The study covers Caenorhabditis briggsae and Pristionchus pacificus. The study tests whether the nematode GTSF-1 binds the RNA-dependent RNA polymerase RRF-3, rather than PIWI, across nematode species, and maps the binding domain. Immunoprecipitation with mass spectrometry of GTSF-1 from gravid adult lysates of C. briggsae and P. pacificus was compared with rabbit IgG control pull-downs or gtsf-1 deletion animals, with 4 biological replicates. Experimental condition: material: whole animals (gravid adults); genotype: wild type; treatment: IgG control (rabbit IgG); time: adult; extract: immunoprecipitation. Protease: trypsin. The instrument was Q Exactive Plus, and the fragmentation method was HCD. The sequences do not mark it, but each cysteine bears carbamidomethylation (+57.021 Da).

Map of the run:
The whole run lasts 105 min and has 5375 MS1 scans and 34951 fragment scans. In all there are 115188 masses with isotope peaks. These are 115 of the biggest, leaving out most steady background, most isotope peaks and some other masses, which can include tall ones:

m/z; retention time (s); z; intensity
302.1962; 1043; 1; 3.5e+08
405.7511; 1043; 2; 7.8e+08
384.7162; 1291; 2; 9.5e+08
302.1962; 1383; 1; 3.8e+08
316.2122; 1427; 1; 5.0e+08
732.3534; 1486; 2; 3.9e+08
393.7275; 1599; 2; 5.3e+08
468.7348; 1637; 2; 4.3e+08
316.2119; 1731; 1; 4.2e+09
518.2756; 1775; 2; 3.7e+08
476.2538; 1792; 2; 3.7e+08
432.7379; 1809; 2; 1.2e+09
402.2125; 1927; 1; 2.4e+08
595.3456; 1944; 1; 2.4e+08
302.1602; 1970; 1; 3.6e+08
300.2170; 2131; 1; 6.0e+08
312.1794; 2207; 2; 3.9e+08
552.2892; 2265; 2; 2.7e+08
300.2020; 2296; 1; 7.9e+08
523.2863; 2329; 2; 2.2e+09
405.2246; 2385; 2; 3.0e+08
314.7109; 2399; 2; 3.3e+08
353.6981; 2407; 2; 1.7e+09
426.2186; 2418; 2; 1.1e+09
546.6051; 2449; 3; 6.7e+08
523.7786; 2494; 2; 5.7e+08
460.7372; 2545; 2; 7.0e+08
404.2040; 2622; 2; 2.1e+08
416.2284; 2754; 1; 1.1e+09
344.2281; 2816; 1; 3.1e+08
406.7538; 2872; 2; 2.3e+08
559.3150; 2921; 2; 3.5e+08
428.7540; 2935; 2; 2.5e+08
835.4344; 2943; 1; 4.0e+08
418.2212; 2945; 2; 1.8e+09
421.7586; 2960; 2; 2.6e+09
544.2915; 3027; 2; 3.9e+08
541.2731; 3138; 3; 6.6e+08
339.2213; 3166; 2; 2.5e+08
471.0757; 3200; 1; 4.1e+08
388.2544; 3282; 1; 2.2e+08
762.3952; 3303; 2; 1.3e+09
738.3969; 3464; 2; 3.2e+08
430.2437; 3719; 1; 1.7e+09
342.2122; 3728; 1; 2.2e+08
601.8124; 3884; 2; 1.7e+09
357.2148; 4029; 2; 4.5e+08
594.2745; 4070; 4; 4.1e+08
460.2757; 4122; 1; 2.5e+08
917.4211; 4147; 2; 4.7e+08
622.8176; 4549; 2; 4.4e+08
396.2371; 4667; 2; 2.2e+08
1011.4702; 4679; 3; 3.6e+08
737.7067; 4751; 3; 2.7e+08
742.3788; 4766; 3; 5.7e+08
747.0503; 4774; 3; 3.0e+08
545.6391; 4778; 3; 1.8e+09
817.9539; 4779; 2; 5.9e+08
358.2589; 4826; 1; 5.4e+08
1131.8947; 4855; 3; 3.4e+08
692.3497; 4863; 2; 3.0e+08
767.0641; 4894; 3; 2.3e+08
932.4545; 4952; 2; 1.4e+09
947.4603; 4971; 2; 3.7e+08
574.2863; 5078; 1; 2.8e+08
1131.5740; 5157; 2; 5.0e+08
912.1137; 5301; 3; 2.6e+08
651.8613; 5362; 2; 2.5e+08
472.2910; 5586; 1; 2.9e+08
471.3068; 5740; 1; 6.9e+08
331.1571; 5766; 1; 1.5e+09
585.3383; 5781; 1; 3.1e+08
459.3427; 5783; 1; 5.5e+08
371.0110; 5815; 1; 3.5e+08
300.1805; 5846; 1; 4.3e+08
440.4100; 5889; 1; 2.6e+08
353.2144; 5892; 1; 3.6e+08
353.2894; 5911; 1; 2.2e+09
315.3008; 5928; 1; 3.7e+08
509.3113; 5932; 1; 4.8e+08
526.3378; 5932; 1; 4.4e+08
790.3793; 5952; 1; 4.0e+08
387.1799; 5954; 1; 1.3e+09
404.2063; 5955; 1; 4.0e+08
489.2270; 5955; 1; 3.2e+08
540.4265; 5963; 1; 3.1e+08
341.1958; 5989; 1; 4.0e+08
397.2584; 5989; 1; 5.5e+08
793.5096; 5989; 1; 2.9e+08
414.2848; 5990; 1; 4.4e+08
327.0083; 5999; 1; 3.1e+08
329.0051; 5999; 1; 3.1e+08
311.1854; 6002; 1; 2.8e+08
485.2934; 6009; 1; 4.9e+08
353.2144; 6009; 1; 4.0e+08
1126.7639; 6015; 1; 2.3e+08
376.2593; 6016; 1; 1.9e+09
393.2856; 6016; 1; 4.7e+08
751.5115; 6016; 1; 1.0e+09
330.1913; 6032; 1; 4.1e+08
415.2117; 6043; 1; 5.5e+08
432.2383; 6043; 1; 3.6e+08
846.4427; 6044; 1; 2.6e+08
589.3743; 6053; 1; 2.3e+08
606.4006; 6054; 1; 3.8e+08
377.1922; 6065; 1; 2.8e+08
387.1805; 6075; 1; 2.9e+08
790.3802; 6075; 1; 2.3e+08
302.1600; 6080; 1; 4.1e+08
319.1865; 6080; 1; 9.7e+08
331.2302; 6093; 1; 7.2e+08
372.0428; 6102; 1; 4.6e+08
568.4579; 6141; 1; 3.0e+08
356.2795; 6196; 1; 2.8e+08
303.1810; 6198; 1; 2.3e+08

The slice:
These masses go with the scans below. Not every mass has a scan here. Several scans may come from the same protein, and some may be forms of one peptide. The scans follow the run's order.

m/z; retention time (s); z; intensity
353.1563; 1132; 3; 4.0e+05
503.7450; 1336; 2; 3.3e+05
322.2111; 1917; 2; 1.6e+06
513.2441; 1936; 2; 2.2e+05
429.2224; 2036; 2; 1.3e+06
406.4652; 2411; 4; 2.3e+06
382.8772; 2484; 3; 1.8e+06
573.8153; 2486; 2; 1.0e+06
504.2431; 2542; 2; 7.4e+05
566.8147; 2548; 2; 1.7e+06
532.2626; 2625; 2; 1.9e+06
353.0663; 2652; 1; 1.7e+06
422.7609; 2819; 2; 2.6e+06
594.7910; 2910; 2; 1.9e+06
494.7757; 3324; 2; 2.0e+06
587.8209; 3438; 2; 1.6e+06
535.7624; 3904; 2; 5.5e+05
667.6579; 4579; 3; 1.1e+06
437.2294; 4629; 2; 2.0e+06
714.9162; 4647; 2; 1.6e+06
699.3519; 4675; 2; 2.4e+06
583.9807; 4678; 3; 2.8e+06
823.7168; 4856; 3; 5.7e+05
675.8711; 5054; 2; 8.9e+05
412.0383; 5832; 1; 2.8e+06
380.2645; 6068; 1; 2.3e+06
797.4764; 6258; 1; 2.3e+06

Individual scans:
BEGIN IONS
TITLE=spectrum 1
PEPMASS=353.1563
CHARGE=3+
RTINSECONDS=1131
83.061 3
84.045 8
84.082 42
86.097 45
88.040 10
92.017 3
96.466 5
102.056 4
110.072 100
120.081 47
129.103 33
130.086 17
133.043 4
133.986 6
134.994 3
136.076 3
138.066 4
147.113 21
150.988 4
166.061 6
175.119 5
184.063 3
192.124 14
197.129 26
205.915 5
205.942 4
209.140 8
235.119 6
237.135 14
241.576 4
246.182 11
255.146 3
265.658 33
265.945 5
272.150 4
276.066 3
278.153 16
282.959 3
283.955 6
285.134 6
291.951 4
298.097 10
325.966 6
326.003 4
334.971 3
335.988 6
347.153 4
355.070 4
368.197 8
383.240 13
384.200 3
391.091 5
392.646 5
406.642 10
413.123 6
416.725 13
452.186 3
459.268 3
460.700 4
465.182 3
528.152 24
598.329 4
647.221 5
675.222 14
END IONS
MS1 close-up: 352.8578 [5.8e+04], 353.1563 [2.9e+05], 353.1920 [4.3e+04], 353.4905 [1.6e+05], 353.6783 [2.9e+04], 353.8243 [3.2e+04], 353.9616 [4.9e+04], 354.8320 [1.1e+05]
Fragment annotation:
147.11	y1
246.18	y2
383.24	y3
192.12	y3++
265.66	y4++
460.70	y7++
298.10	b2
413.12	b3
528.15	b4
675.22	b5
406.64	b6++
129.10	y1-H2O
130.09	y1-NH3
452.19	y7-NH3++
647.22	a5
347.15	precursor-H2O+++
209.14	internal-HV-CO
237.14	internal-HV
276.07	internal-CD
285.13	internal-FH
391.09	internal-CDD
84.08	imm(K-NH3)
88.04	imm(D)
110.07	imm(H)
120.08	imm(F)
133.04	imm(C(cam))
Peptide call: HCDDFHVK (confident)
Source protein: Cytoplasmic aconitate hydratase (WBGene00108253, A0A2A6D1A6, Pristionchus pacificus)

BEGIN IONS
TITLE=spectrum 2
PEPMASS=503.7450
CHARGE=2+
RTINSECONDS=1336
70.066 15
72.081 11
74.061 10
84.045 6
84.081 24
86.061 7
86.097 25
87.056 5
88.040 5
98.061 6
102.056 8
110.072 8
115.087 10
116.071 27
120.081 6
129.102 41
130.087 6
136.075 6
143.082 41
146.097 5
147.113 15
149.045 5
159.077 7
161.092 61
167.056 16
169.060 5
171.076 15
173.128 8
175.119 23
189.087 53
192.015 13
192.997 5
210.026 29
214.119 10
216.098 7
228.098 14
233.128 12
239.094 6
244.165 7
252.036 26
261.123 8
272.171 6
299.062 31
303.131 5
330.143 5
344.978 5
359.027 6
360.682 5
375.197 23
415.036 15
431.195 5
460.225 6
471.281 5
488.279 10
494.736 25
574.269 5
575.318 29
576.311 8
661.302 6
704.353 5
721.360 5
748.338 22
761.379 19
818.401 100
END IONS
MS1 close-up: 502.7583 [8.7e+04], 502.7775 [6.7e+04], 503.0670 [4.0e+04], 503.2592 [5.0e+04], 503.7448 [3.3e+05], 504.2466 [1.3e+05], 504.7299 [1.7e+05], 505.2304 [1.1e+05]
Fragment annotation:
175.12	y1
375.20	y3
488.28	y4
575.32	y5
704.35	y6
761.38	y7
818.40	y8
460.23	y9++
189.09	b2
303.13	b4
171.08	b2-H2O
228.10	b3-H2O
161.09	a2
494.74	precursor-H2O++
159.08	internal-TG
216.10	internal-TGG
74.06	imm(T)
84.05	imm(E-H2O)
86.10	imm(L/I)
102.06	imm(E)
Peptide call: STGGESIAER (confident)
Source protein: Tag-147 protein (WBGene00109681, A0A2A6B569, Pristionchus pacificus)

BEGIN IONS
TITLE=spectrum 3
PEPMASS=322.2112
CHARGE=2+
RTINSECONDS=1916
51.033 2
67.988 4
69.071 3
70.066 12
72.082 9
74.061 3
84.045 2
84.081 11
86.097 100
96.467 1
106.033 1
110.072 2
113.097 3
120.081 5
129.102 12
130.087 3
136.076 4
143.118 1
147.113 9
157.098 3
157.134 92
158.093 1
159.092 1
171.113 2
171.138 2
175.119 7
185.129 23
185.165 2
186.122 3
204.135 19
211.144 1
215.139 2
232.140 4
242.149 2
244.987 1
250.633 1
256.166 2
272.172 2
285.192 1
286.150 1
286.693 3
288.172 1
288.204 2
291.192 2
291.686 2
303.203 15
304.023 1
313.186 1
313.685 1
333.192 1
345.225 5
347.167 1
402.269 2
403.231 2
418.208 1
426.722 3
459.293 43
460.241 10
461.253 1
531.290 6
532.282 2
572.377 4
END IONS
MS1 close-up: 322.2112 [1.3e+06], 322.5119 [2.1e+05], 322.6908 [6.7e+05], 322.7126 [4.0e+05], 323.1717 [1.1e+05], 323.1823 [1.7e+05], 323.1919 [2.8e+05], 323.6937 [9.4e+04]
Fragment annotation:
147.11	y1
204.14	y2
303.20	y3
402.27	y4
459.29	y5
572.38	y6
286.69	y6++
185.13	b2
242.15	b3
129.10	y1-H2O
130.09	y1-NH3
186.12	y2-H2O
285.19	y3-H2O
157.13	a2
143.12	internal-LG-CO
157.10	internal-GV
171.11	internal-LG
256.17	internal-GVV
313.19	internal-GVVG
72.08	imm(V)
84.08	imm(K-NH3)
86.10	imm(L/I)
Peptide call: ALGVVGK (fairly confident)
Source protein: Cytoplasmic aconitate hydratase (WBGene00108253, A0A2A6D1A6, Pristionchus pacificus)

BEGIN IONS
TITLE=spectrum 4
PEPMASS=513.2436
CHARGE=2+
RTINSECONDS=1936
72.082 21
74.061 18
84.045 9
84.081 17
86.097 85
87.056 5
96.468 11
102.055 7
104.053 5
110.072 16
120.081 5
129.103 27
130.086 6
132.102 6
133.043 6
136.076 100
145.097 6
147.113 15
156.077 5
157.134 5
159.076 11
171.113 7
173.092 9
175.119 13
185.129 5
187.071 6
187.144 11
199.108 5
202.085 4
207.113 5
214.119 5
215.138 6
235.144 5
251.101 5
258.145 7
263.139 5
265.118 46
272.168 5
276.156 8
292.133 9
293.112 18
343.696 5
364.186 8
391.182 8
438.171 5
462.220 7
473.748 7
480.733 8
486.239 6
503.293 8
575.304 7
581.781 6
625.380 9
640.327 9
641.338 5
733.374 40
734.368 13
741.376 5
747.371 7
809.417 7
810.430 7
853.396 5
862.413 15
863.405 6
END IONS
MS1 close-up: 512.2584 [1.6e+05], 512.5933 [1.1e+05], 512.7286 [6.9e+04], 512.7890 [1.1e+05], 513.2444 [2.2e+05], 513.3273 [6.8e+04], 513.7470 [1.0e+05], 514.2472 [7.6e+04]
Fragment annotation:
147.11	y1
276.16	y2
391.18	y3
462.22	y4
575.30	y5
733.37	y7
862.41	y8
293.11	b2
129.10	y1-H2O
130.09	y1-NH3
258.15	y2-H2O
265.12	a2
157.13	internal-AL-CO
159.08	internal-SA
185.13	internal-AL
187.07	internal-AD
84.05	imm(E-H2O)
84.08	imm(K-NH3)
86.10	imm(L/I)
102.06	imm(E)
136.08	imm(Y)
Peptide call: YESALADEK (confident)
Source protein: Calponin-homology (CH) domain-containing protein (WBGene00100684, A0A8R1YB68, Pristionchus pacificus)

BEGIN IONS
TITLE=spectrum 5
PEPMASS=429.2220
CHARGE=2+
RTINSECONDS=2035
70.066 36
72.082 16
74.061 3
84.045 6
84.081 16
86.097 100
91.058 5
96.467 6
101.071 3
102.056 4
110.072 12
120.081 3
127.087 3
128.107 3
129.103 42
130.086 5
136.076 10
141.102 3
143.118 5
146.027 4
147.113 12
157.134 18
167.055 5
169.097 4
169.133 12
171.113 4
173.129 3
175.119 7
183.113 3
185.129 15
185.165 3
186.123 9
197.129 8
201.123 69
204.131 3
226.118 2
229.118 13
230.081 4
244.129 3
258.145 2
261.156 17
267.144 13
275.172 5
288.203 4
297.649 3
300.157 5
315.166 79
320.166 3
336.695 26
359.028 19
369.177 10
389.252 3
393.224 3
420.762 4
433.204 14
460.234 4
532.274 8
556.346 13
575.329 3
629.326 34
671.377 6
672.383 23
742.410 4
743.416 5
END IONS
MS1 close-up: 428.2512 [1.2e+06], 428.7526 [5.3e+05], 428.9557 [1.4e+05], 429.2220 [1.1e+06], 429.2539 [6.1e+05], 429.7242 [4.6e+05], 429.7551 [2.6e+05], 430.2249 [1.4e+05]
Fragment annotation:
147.11	y1
261.16	y2
433.20	y4
532.27	y5
629.33	y6
315.17	y6++
742.41	y7
229.12	b2
129.10	y1-H2O
130.09	y1-NH3
244.13	y2-NH3
201.12	a2
169.13	internal-PV-CO
197.13	internal-PV
369.18	internal-PVGD
70.07	imm(P)
72.08	imm(V)
84.08	imm(K-NH3)
86.10	imm(L/I)
Peptide call: DLPVGDNK (fairly confident)
Source protein: Cytoplasmic aconitate hydratase (WBGene00108253, A0A2A6D1A6, Pristionchus pacificus)

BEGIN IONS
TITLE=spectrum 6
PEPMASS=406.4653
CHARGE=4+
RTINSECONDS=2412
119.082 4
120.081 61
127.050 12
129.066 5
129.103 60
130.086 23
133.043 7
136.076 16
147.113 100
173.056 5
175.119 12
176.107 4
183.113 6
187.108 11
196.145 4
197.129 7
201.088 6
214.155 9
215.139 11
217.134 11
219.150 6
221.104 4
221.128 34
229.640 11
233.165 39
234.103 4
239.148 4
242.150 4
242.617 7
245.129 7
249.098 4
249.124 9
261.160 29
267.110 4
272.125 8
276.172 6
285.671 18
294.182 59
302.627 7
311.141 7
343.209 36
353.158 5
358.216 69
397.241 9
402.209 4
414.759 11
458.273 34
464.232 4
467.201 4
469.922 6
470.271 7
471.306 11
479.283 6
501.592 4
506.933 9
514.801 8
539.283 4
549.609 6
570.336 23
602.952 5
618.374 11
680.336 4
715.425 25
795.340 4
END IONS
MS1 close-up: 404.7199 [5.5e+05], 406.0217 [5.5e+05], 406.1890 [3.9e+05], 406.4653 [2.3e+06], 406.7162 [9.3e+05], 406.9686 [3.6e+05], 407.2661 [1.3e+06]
Fragment annotation:
175.12	y1
343.21	y3
471.31	y4
618.37	y5
715.43	y6
358.22	y6++
239.15	y6+++
414.76	y7++
479.28	y8++
514.80	y9++
469.92	y12+++
353.16	b3
467.20	b4
234.10	b4++
795.34	b7
470.27	y8-H2O++
680.34	b12-H2O++
402.21	precursor-NH3++++
120.08	imm(F)
Peptide call: SQHNQAEIPFKPAR (confident)
Source protein: Cytoplasmic aconitate hydratase (WBGene00108253, A0A2A6D1A6, Pristionchus pacificus)

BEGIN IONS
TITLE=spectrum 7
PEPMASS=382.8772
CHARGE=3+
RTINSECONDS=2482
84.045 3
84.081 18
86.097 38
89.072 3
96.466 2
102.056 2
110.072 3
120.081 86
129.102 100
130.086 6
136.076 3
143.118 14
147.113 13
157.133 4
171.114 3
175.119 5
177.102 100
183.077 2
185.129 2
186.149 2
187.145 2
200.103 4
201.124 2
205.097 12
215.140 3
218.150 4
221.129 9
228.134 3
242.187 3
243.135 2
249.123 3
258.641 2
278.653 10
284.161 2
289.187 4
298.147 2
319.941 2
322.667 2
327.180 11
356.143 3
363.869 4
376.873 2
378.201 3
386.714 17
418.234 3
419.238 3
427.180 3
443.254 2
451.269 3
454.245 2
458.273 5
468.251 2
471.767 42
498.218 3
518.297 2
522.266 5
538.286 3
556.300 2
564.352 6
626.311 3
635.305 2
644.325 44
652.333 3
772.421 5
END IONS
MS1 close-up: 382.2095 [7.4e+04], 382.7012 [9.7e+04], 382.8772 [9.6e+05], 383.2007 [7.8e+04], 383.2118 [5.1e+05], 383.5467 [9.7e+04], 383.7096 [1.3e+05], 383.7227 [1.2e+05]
Fragment annotation:
147.11	y1
218.15	y2
289.19	y3
418.23	y4
644.33	y6
322.67	y6++
772.42	y7
386.71	y7++
443.25	y8++
471.77	y9++
363.87	y10+++
205.10	b2
129.10	y1-H2O
130.09	y1-NH3
201.12	y2-NH3
626.31	y6-H2O
378.20	y7-NH3++
177.10	a2
376.87	precursor-H2O+++
143.12	internal-GL-CO
171.11	internal-GL
242.19	internal-LK
356.14	internal-PEE
427.18	internal-PEEA
498.22	internal-PEEAA
84.05	imm(E-H2O)
84.08	imm(K-NH3)
86.10	imm(L/I)
102.06	imm(E)
120.08	imm(F)
Peptide call: GFGLKPEEAAK (confident)
Source protein: Cytoplasmic aconitate hydratase (WBGene00108253, A0A2A6D1A6, Pristionchus pacificus)

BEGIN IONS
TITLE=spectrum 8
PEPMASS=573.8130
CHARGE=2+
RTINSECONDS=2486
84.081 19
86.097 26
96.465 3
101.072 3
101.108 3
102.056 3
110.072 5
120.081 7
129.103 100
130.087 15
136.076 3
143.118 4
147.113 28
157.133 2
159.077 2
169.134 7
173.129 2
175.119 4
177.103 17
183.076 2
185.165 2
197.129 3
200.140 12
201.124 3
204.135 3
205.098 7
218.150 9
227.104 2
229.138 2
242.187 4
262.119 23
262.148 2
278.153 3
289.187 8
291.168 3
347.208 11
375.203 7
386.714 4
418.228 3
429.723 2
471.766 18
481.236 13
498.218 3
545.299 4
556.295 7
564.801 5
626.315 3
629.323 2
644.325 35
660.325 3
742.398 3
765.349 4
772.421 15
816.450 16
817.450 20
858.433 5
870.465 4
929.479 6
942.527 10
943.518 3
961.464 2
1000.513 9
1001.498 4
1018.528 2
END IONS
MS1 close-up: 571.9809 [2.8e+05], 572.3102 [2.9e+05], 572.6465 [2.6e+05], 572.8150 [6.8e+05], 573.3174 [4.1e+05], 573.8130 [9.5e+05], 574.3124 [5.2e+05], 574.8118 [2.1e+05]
The same neutral mass as scan 7, at another charge and at about the same time. Shared peaks include that scan's y1, y2, y3, y4, y6, y7, y7++ and y9++.
Fragment annotation:
147.11	y1
218.15	y2
289.19	y3
418.23	y4
644.33	y6
772.42	y7
386.71	y7++
942.53	y9
471.77	y9++
545.30	y10++
205.10	b2
262.12	b3
375.20	b4
858.43	b8
429.72	b8++
929.48	b9
1000.51	b10
129.10	y1-H2O
130.09	y1-NH3
200.14	y2-H2O
201.12	y2-NH3
626.32	y6-H2O
177.10	a2
347.21	a4
564.80	precursor-H2O++
227.10	internal-PE
242.19	internal-LK
498.22	internal-PEEAA
84.08	imm(K-NH3)
86.10	imm(L/I)
101.11	imm(K)
102.06	imm(E)
120.08	imm(F)
Peptide call: GFGLKPEEAAK (confident)
Source protein: Cytoplasmic aconitate hydratase (WBGene00108253, A0A2A6D1A6, Pristionchus pacificus)

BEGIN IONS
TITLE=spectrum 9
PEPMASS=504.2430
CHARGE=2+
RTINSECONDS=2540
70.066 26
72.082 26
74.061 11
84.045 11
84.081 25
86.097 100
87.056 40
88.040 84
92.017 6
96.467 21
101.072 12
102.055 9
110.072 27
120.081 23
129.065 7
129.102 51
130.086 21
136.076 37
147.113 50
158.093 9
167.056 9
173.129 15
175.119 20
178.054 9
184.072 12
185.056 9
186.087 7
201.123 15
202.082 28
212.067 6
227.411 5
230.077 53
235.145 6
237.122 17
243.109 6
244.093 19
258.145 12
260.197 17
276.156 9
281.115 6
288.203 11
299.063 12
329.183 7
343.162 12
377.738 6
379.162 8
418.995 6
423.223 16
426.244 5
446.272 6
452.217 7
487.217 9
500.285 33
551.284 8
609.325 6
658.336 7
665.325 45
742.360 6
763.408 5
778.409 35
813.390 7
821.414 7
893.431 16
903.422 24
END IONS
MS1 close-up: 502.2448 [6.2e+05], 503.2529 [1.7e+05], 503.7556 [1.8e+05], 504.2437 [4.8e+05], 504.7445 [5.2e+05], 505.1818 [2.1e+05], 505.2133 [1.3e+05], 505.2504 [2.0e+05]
Fragment annotation:
147.11	y1
276.16	y2
423.22	y3
551.28	y4
665.33	y5
778.41	y6
893.43	y7
230.08	b2
343.16	b3
129.10	y1-H2O
130.09	y1-NH3
258.15	y2-H2O
212.07	b2-H2O
87.06	a1
202.08	a2
243.11	internal-NQ
84.05	imm(E-H2O)
84.08	imm(K-NH3)
86.10	imm(L/I)
88.04	imm(D)
101.07	imm(Q)
102.06	imm(E)
120.08	imm(F)
Peptide call: NDLNQFEK (confident)
Source protein: PCI domain-containing protein (WBGene00096090, A0A8R1Y8M1, Pristionchus pacificus)

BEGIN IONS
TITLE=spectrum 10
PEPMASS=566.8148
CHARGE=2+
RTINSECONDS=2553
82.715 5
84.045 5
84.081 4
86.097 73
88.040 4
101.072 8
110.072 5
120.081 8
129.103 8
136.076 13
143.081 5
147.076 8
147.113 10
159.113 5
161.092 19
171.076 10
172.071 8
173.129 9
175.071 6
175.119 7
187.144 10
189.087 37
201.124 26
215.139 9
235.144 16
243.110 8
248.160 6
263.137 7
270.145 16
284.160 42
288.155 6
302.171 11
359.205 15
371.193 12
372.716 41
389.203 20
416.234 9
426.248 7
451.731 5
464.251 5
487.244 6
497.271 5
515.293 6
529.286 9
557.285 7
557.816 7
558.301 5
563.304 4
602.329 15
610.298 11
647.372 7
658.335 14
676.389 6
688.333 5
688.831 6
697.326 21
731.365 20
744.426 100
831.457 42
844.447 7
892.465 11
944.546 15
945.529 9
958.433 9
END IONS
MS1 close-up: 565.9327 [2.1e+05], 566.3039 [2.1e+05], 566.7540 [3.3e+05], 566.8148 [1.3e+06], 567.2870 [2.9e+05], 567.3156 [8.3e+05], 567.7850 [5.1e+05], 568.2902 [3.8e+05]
Fragment annotation:
147.11	y1
248.16	y2
647.37	y7
744.43	y8
372.72	y8++
831.46	y9
416.23	y9++
944.55	y10
189.09	b2
302.17	b3
389.20	b4
129.10	y1-H2O
171.08	b2-H2O
284.16	b3-H2O
371.19	b4-H2O
161.09	a2
558.30	precursor-NH3++
173.13	internal-SL-CO
201.12	internal-SL
270.15	internal-SLS-H2O
288.16	internal-SLS
497.27	internal-PGSGVV
84.08	imm(K-NH3)
86.10	imm(L/I)
Peptide call: TSLSPGSGVVTK (confident)
Source protein: Cytoplasmic aconitate hydratase (WBGene00108253, A0A2A6D1A6, Pristionchus pacificus)
Probably mixed in: NGASEISSIEK (2+, m/z 567.78): b2 172.07, b3 243.11, y5 563.30, y6 676.39, y8 892.47

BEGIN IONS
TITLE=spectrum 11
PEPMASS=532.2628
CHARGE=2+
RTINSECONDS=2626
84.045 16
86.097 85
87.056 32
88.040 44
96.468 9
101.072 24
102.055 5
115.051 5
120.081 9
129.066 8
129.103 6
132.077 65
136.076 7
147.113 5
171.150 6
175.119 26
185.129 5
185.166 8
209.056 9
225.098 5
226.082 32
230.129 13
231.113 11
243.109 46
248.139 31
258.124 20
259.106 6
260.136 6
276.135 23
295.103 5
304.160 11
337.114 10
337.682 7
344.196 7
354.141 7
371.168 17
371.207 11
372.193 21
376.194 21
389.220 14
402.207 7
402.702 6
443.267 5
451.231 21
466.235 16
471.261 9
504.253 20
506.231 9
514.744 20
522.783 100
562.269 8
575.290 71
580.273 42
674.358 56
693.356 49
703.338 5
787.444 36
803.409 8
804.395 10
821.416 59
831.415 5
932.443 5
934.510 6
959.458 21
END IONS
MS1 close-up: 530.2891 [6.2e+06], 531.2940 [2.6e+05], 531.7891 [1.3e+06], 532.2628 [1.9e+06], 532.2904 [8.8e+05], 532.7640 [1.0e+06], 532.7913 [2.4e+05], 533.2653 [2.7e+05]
Fragment annotation:
175.12	y1
304.16	y2
451.23	y3
580.27	y4
693.36	y5
821.42	y6
243.11	b2
371.17	b3
803.41	y6-H2O
804.40	y6-NH3
402.21	y6-H2O++
402.70	y6-NH3++
932.44	y7-NH3
225.10	b2-H2O
226.08	b2-NH3
354.14	b3-NH3
87.06	a1
84.05	imm(E-H2O)
86.10	imm(L/I)
101.07	imm(Q)
102.06	imm(E)
120.08	imm(F)
Peptide call: NQQIEFER (confident)
Source protein: Cytoplasmic aconitate hydratase (WBGene00108253, A0A2A6D1A6, Pristionchus pacificus)
Probably mixed in: QFIVAQGGSR (2+, m/z 531.79): b2 276.14, y4 376.19, b3 389.22, y5 504.25, y6 575.29, y7 674.36, y8 787.44, y9 934.51

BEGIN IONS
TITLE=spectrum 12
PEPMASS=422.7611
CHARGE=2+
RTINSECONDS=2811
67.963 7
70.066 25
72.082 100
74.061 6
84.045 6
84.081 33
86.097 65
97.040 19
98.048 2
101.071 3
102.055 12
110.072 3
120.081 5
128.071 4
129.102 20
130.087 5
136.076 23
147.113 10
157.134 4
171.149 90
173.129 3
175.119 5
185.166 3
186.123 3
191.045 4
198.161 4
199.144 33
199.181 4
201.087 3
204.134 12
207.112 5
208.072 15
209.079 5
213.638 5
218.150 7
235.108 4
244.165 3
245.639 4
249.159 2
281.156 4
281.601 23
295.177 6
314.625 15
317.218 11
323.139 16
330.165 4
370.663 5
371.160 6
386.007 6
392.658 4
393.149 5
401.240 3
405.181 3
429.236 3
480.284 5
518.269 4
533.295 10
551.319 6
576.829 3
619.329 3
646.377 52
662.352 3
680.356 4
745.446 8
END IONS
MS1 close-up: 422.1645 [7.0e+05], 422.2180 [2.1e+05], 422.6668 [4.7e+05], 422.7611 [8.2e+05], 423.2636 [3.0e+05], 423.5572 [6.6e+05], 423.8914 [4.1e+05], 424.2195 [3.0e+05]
Fragment annotation:
147.11	y1
218.15	y2
317.22	y3
533.30	y5
646.38	y6
745.45	y7
199.14	b2
129.10	y1-H2O
130.09	y1-NH3
171.15	a2
330.17	internal-LTD
429.24	internal-VLTD
72.08	imm(V)
74.06	imm(T)
84.08	imm(K-NH3)
86.10	imm(L/I)
Peptide call: VVLTDVAK (fairly confident)
Source protein: Cytoplasmic aconitate hydratase (WBGene00108253, A0A2A6D1A6, Pristionchus pacificus)

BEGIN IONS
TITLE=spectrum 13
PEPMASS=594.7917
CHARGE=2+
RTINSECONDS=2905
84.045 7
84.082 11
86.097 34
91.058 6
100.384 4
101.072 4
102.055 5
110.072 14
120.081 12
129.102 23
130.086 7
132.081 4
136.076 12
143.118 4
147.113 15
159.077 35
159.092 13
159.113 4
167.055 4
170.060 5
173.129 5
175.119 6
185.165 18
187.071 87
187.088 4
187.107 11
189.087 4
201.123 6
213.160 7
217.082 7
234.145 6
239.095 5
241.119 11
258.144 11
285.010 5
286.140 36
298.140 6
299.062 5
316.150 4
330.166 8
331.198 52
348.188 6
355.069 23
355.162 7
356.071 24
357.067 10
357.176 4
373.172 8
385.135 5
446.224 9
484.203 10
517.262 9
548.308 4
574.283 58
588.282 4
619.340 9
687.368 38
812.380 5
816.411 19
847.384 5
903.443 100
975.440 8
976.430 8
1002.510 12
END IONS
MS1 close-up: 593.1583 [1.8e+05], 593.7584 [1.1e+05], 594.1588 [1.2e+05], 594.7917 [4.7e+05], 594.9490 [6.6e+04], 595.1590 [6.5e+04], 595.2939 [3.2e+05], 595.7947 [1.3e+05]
Fragment annotation:
147.11	y1
234.15	y2
331.20	y3
446.22	y4
517.26	y5
574.28	y6
687.37	y7
816.41	y8
903.44	y9
1002.51	y10
187.07	b2
286.14	b3
373.17	b4
129.10	y1-H2O
130.09	y1-NH3
355.16	b4-H2O
484.20	b5-H2O
159.08	a2
258.14	a3
159.11	internal-VS-CO
187.11	internal-VS
189.09	internal-SE-CO
217.08	internal-SE
298.14	internal-VSE-H2O
316.15	internal-VSE
330.17	internal-SEL
357.18	internal-LGAD
84.05	imm(E-H2O)
84.08	imm(K-NH3)
86.10	imm(L/I)
102.06	imm(E)
Peptide call: DAVSELGADPSK (confident)
Source protein: Cytoplasmic aconitate hydratase (WBGene00108253, A0A2A6D1A6, Pristionchus pacificus)

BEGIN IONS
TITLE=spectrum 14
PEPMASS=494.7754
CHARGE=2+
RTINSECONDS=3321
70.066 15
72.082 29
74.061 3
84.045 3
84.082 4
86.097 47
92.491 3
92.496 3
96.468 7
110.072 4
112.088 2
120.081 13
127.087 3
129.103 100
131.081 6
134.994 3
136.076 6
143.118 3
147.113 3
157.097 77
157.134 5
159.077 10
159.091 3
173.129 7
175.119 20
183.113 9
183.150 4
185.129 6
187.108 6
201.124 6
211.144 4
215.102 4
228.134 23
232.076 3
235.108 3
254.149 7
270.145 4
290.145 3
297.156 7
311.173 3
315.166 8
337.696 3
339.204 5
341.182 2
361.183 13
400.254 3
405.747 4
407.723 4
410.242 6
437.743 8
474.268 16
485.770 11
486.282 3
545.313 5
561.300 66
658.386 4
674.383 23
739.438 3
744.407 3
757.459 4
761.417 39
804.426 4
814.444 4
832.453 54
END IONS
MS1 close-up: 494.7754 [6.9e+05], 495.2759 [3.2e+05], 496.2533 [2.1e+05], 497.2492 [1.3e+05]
Fragment annotation:
175.12	y1
290.15	y2
361.18	y3
474.27	y4
561.30	y5
674.38	y6
337.70	y6++
761.42	y7
832.45	y8
157.10	b2
228.13	b3
315.17	b4
407.72	y8-H2O++
297.16	b4-H2O
410.24	b5-H2O
129.10	a2
485.77	precursor-H2O++
131.08	internal-AS-CO
157.13	internal-IA-CO
159.08	internal-AS
173.13	internal-SL-CO
183.11	internal-SL-H2O
185.13	internal-IA
201.12	internal-SL
72.08	imm(V)
86.10	imm(L/I)
112.09	imm(R-NH3)
Peptide call: GVASLSIADR (confident)
Source protein: Cytoplasmic aconitate hydratase (WBGene00108253, A0A2A6D1A6, Pristionchus pacificus)

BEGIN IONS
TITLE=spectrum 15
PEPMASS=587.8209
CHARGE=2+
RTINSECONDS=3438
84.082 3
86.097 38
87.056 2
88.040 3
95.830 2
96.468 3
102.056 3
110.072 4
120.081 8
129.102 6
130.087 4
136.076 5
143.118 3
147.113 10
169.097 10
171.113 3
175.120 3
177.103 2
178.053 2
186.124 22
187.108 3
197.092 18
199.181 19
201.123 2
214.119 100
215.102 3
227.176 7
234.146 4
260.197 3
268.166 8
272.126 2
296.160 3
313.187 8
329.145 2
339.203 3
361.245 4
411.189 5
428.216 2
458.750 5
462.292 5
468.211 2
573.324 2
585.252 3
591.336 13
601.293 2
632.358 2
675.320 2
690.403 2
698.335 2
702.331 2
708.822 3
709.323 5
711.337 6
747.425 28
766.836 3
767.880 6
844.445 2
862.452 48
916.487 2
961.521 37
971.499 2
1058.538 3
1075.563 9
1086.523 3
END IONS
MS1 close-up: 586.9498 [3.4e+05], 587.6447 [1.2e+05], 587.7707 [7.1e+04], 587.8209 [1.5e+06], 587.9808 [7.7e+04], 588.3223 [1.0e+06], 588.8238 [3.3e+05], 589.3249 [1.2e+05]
Fragment annotation:
147.11	y1
260.20	y2
361.25	y3
462.29	y4
591.34	y5
690.40	y6
747.43	y7
862.45	y8
961.52	y9
1075.56	y10
214.12	b2
313.19	b3
428.22	b4
129.10	y1-H2O
130.09	y1-NH3
573.32	y5-H2O
844.45	y8-H2O
1058.54	y10-NH3
197.09	b2-NH3
296.16	b3-NH3
411.19	b4-NH3
468.21	b5-NH3
186.12	a2
187.11	internal-VD-CO
215.10	internal-VD
272.13	internal-VDG
329.15	internal-NVD
84.08	imm(K-NH3)
86.10	imm(L/I)
87.06	imm(N)
88.04	imm(D)
102.06	imm(E)
Peptide call: VNVDGVETTIK (confident)
Source protein: Cytoplasmic aconitate hydratase (WBGene00108253, A0A2A6D1A6, Pristionchus pacificus)

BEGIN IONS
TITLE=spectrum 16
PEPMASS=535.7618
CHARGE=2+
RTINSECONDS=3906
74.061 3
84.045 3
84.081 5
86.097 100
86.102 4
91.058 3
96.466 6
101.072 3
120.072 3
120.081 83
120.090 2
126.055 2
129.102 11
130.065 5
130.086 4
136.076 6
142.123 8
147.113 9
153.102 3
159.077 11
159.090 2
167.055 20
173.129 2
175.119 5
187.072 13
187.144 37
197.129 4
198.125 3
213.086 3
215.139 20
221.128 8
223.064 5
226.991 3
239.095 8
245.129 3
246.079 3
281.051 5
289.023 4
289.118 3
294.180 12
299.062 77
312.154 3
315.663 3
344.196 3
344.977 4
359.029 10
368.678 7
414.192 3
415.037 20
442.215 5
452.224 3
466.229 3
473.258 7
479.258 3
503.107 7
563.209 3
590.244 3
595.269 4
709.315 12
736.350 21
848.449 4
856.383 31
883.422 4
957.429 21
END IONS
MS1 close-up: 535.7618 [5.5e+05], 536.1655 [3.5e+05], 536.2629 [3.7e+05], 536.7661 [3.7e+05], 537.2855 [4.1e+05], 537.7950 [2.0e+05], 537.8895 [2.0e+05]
Fragment annotation:
147.11	y1
294.18	y2
466.23	y4
595.27	y5
709.32	y6
856.38	y7
957.43	y8
215.14	b2
129.10	y1-H2O
130.09	y1-NH3
197.13	b2-H2O
344.20	b3-H2O
187.14	a2
159.08	internal-EG-CO
187.07	internal-EG
74.06	imm(T)
84.05	imm(E-H2O)
84.08	imm(K-NH3)
86.10	imm(L/I)
120.08	imm(F)
Peptide call: ITFNEGDFK (confident)
Source protein: PCI domain-containing protein (WBGene00096090, A0A8R1Y8M1, Pristionchus pacificus)

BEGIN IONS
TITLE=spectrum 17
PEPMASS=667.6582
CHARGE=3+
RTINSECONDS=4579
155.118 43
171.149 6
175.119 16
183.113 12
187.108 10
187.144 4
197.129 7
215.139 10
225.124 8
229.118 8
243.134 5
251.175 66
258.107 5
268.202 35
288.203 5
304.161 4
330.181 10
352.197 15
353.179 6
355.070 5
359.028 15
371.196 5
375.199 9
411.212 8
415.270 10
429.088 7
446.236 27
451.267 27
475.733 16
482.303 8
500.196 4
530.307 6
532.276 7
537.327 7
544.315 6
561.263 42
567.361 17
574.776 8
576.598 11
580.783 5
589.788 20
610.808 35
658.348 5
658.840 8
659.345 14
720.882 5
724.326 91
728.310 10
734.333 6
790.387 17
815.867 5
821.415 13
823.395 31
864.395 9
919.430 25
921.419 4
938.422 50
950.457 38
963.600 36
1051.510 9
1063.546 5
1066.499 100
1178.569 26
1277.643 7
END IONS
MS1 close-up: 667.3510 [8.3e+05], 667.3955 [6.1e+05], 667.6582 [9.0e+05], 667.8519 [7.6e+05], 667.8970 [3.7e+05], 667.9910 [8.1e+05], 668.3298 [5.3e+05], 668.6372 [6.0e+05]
Fragment annotation:
175.12	y1
304.16	y2
375.20	y3
446.24	y4
561.26	y5
724.33	y6
823.40	y7
938.42	y8
1051.51	y9
215.14	b2
352.20	b3
451.27	b4
821.42	b8
411.21	b8++
950.46	b9
475.73	b9++
1063.55	b10
532.28	b10++
1178.57	b11
589.79	b11++
1277.64	b12
197.13	b2-H2O
530.31	b5-H2O
580.78	b11-H2O++
187.14	a2
225.12	internal-EL-H2O
229.12	internal-LD
243.13	internal-EL
258.11	internal-DAA
500.20	internal-PSGEE
Peptide call: TLHVPSGEELDVYDAAER (confident)
Source protein: Cytoplasmic aconitate hydratase (WBGene00108253, A0A2A6D1A6, Pristionchus pacificus)

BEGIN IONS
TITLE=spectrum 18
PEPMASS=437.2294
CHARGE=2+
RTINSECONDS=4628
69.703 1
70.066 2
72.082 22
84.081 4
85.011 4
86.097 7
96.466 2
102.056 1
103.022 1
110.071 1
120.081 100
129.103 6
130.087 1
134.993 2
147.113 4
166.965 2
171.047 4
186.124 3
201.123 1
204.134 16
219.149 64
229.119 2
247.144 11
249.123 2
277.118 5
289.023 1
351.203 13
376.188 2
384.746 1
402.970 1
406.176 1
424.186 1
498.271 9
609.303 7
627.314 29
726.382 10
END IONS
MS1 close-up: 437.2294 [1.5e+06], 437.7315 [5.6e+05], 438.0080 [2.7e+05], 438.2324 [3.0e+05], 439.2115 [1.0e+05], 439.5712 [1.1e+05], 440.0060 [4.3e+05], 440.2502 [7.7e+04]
Fragment annotation:
147.11	y1
204.13	y2
351.20	y3
498.27	y4
627.31	y5
726.38	y6
247.14	b2
376.19	b3
129.10	y1-H2O
130.09	y1-NH3
186.12	y2-H2O
609.30	y5-H2O
219.15	a2
201.12	internal-VE-CO
229.12	internal-VE
249.12	internal-EF-CO
277.12	internal-EF
406.18	internal-EFF-H2O
424.19	internal-EFF
72.08	imm(V)
84.08	imm(K-NH3)
102.06	imm(E)
120.08	imm(F)
Peptide call: FVEFFGK (confident)
Source protein: Cytoplasmic aconitate hydratase (WBGene00108253, A0A2A6D1A6, Pristionchus pacificus)

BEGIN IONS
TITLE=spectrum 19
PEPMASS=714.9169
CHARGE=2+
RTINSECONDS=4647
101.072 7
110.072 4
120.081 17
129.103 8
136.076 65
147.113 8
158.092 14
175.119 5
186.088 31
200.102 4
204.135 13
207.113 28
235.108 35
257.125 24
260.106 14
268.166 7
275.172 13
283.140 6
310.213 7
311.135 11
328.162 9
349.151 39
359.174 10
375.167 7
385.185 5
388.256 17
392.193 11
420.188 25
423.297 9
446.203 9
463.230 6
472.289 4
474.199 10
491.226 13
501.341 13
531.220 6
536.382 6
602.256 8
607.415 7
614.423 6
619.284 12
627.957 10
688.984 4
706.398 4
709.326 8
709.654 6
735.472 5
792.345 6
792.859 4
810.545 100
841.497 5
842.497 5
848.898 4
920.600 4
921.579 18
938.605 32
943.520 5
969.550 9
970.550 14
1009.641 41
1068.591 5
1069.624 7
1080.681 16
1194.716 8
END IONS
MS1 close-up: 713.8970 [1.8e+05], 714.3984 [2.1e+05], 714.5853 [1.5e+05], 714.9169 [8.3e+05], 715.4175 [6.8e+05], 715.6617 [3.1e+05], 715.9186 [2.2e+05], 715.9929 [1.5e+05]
Fragment annotation:
147.11	y1
204.14	y2
275.17	y3
388.26	y4
501.34	y5
614.42	y6
810.55	y8
938.61	y9
1009.64	y10
1080.68	y11
1194.72	y12
235.11	b2
349.15	b3
420.19	b4
491.23	b5
619.28	b6
129.10	y1-H2O
921.58	y9-NH3
474.20	b5-NH3
602.26	b6-NH3
207.11	a2
392.19	a4
463.23	a5
706.40	precursor-NH3++
158.09	internal-AN-CO
186.09	internal-AN
200.10	internal-AQ
257.13	internal-ANA
310.21	internal-PVI
328.16	internal-ANAA
385.19	internal-NAAQ
423.30	internal-PVII
536.38	internal-PVIIL
607.42	internal-PVIILA
101.07	imm(Q)
136.08	imm(Y)
Peptide call: YANAAQPVIILAGK (confident)
Source protein: Cytoplasmic aconitate hydratase (WBGene00108253, A0A2A6D1A6, Pristionchus pacificus)

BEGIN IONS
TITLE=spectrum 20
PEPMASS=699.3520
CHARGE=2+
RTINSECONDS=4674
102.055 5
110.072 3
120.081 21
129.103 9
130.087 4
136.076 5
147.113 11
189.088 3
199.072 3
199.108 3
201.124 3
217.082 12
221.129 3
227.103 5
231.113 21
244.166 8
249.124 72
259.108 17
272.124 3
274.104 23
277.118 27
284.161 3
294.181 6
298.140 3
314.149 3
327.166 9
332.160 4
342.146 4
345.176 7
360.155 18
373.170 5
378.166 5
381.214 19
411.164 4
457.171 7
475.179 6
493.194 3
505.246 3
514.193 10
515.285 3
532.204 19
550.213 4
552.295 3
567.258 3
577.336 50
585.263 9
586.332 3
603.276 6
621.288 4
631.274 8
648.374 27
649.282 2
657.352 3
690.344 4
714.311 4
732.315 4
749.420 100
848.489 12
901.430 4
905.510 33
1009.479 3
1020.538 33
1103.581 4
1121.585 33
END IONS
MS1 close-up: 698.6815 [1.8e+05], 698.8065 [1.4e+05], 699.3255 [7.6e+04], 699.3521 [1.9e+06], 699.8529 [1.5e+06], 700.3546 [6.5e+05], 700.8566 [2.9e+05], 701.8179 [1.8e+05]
Fragment annotation:
147.11	y1
294.18	y2
381.21	y3
577.34	y5
648.37	y6
749.42	y7
848.49	y8
905.51	y9
1020.54	y10
1121.59	y11
277.12	b2
378.17	b3
493.19	b4
550.21	b5
649.28	b6
129.10	y1-H2O
130.09	y1-NH3
1103.58	y11-H2O
552.30	y11-H2O++
259.11	b2-H2O
360.16	b3-H2O
475.18	b4-H2O
532.20	b5-H2O
631.27	b6-H2O
732.32	b7-H2O
102.06	a1
249.12	a2
621.29	a6
690.34	precursor-H2O++
189.09	internal-TD-CO
199.07	internal-TD-H2O
201.12	internal-VT
217.08	internal-TD
272.12	internal-DGV
274.10	internal-TDG
284.16	internal-PVS
373.17	internal-TDGV
120.08	imm(F)
Peptide call: EFTDGVTAPVSFK (confident)
Source protein: Cytoplasmic aconitate hydratase (WBGene00108253, A0A2A6D1A6, Pristionchus pacificus)

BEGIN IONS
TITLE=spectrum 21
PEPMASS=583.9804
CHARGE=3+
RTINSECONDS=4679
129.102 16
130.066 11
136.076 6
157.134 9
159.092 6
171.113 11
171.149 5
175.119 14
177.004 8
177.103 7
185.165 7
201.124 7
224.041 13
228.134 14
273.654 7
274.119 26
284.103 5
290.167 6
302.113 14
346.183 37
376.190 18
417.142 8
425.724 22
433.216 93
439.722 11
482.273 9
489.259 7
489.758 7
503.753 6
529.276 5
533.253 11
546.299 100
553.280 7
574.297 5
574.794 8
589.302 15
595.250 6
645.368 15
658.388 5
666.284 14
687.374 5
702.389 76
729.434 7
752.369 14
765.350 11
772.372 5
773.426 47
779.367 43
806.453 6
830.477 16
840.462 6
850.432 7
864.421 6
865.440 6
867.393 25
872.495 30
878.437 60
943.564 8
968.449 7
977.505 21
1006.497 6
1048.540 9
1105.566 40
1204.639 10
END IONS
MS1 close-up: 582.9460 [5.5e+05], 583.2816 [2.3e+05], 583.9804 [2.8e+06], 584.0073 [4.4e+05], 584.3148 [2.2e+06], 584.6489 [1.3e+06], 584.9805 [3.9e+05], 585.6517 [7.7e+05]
Fragment annotation:
175.12	y1
346.18	y3
433.22	y4
546.30	y5
273.65	y5++
645.37	y6
702.39	y7
773.43	y8
872.50	y9
666.28	b6
779.37	b7
878.44	b8
439.72	b8++
977.51	b9
489.26	b9++
1048.54	b10
1105.57	b11
553.28	b11++
1204.64	b12
529.28	y5-NH3
157.13	a2
171.11	internal-VA
201.12	internal-LS
228.13	internal-NL
489.76	b9++ M+1
Peptide call: AIDDHNLVVAGVLSGNR (confident)
Source protein: Cytoplasmic aconitate hydratase (WBGene00108253, A0A2A6D1A6, Pristionchus pacificus)

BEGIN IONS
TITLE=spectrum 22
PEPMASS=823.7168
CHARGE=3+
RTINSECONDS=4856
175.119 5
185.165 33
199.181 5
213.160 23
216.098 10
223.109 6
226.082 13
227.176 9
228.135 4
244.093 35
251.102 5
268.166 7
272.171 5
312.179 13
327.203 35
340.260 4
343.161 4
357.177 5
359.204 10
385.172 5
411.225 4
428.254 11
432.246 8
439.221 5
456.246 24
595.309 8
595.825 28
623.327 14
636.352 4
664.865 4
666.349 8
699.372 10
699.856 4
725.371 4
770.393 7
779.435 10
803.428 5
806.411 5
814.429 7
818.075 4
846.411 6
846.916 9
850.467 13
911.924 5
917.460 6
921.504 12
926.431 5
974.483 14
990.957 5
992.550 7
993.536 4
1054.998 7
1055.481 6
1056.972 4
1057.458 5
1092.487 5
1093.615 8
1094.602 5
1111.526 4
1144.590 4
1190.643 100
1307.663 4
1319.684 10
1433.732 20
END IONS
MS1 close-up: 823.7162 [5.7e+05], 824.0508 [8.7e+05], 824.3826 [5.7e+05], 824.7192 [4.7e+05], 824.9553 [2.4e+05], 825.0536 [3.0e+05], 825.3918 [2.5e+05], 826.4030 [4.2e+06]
Fragment annotation:
175.12	y1
312.18	y2
623.33	y5
770.39	y6
917.46	y7
974.48	y8
846.41	y15++
926.43	y16++
1056.97	y18++
1092.49	y19++
268.17	b3-H2O
846.92	y15++ M+1
Peptide call: ATIANM[+15.9949]CPEYGATVGFFPVDHR (fairly confident)
Source protein: Cytoplasmic aconitate hydratase (WBGene00108253, A0A2A6D1A6, Pristionchus pacificus)
Probably mixed in: VINEPTAAALAYGLDK (2+, m/z 823.45): b2 213.16, b3 327.20, y4 432.25, b4 456.25, y5 595.31, y6 666.35, y7 779.44, y8 850.47, y9 921.50, y12 1190.64, y13 1319.68, y14 1433.73

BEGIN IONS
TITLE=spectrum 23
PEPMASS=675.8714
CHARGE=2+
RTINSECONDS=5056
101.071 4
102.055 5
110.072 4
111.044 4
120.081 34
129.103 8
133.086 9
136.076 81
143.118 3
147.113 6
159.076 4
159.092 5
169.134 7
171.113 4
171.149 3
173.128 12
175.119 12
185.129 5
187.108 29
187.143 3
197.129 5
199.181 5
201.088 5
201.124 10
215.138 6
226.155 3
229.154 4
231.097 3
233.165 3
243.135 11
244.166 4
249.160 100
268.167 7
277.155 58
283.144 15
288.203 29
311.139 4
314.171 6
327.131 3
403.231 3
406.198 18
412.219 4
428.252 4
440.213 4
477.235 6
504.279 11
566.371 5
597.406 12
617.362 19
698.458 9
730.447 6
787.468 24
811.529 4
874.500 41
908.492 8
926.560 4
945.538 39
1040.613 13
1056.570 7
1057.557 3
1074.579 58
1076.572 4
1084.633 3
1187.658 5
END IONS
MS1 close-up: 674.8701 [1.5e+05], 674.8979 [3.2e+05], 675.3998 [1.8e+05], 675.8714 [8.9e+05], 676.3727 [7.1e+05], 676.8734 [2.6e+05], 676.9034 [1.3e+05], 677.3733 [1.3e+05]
Fragment annotation:
175.12	y1
288.20	y2
403.23	y3
504.28	y4
617.36	y5
730.45	y6
787.47	y7
874.50	y8
945.54	y9
1074.58	y10
1187.66	y11
277.16	b2
406.20	b3
477.24	b4
1056.57	y10-H2O
1057.56	y10-NH3
249.16	a2
143.12	internal-GL-CO
159.08	internal-AS
171.11	internal-GL
187.14	internal-LT-CO
197.13	internal-LT-H2O
201.09	internal-EA
215.14	internal-LT
243.14	internal-LE
314.17	internal-LEA
102.06	imm(E)
136.08	imm(Y)
Peptide call: YLEASGLLTDLR (fairly confident)
Source protein: Cytoplasmic aconitate hydratase (WBGene00108253, A0A2A6D1A6, Pristionchus pacificus)

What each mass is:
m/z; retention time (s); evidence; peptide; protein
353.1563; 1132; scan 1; HCDDFHVK; Cytoplasmic aconitate hydratase (A0A2A6D1A6)
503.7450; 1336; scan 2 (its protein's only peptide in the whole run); STGGESIAER; Tag-147 protein (A0A2A6B569) (rests on one peptide)
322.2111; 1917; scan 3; ALGVVGK; Cytoplasmic aconitate hydratase (A0A2A6D1A6)
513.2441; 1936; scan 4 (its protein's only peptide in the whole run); YESALADEK; Calponin-homology (CH) domain-containing protein (A0A8R1YB68) (rests on one peptide)
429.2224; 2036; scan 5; DLPVGDNK; Cytoplasmic aconitate hydratase (A0A2A6D1A6)
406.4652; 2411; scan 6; SQHNQAEIPFKPAR; Cytoplasmic aconitate hydratase (A0A2A6D1A6)
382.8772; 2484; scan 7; GFGLKPEEAAK; Cytoplasmic aconitate hydratase (A0A2A6D1A6)
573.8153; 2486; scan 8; GFGLKPEEAAK; Cytoplasmic aconitate hydratase (A0A2A6D1A6)
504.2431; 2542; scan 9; NDLNQFEK; PCI domain-containing protein (A0A8R1Y8M1)
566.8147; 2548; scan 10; TSLSPGSGVVTK; Cytoplasmic aconitate hydratase (A0A2A6D1A6)
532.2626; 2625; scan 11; NQQIEFER; Cytoplasmic aconitate hydratase (A0A2A6D1A6)
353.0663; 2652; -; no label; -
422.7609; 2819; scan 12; VVLTDVAK; Cytoplasmic aconitate hydratase (A0A2A6D1A6)
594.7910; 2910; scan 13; DAVSELGADPSK; Cytoplasmic aconitate hydratase (A0A2A6D1A6)
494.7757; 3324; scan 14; GVASLSIADR; Cytoplasmic aconitate hydratase (A0A2A6D1A6)
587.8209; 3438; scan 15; VNVDGVETTIK; Cytoplasmic aconitate hydratase (A0A2A6D1A6)
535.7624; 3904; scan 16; ITFNEGDFK; PCI domain-containing protein (A0A8R1Y8M1)
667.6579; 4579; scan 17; TLHVPSGEELDVYDAAER; Cytoplasmic aconitate hydratase (A0A2A6D1A6)
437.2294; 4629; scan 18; FVEFFGK; Cytoplasmic aconitate hydratase (A0A2A6D1A6)
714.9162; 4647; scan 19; YANAAQPVIILAGK; Cytoplasmic aconitate hydratase (A0A2A6D1A6)
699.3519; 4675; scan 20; EFTDGVTAPVSFK; Cytoplasmic aconitate hydratase (A0A2A6D1A6)
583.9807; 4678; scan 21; AIDDHNLVVAGVLSGNR; Cytoplasmic aconitate hydratase (A0A2A6D1A6)
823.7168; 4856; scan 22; ATIANM[+15.9949]CPEYGATVGFFPVDHR; Cytoplasmic aconitate hydratase (A0A2A6D1A6)
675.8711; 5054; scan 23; YLEASGLLTDLR; Cytoplasmic aconitate hydratase (A0A2A6D1A6)
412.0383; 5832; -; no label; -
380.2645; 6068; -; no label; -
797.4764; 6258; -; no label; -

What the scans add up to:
- Scans 1, 3, 5, 6, 7, 8, 10, 11, 12, 13, 14, 15, 17, 18, 19, 20, 21, 22 and 23: 18 peptides of Cytoplasmic aconitate hydratase (WBGene00108253, A0A2A6D1A6, Pristionchus pacificus). These scans cover residues 9-16, 47-54, 67-80, 100-111, 140-147, 264-309, 374-405, 409-419, 463-486, 514-530 and 735-766 of its 873 residues.
- Scans 9 and 16: 2 peptides of PCI domain-containing protein (WBGene00096090, A0A8R1Y8M1, Pristionchus pacificus). These scans cover residues 75-83 and 318-325 of its 425 residues.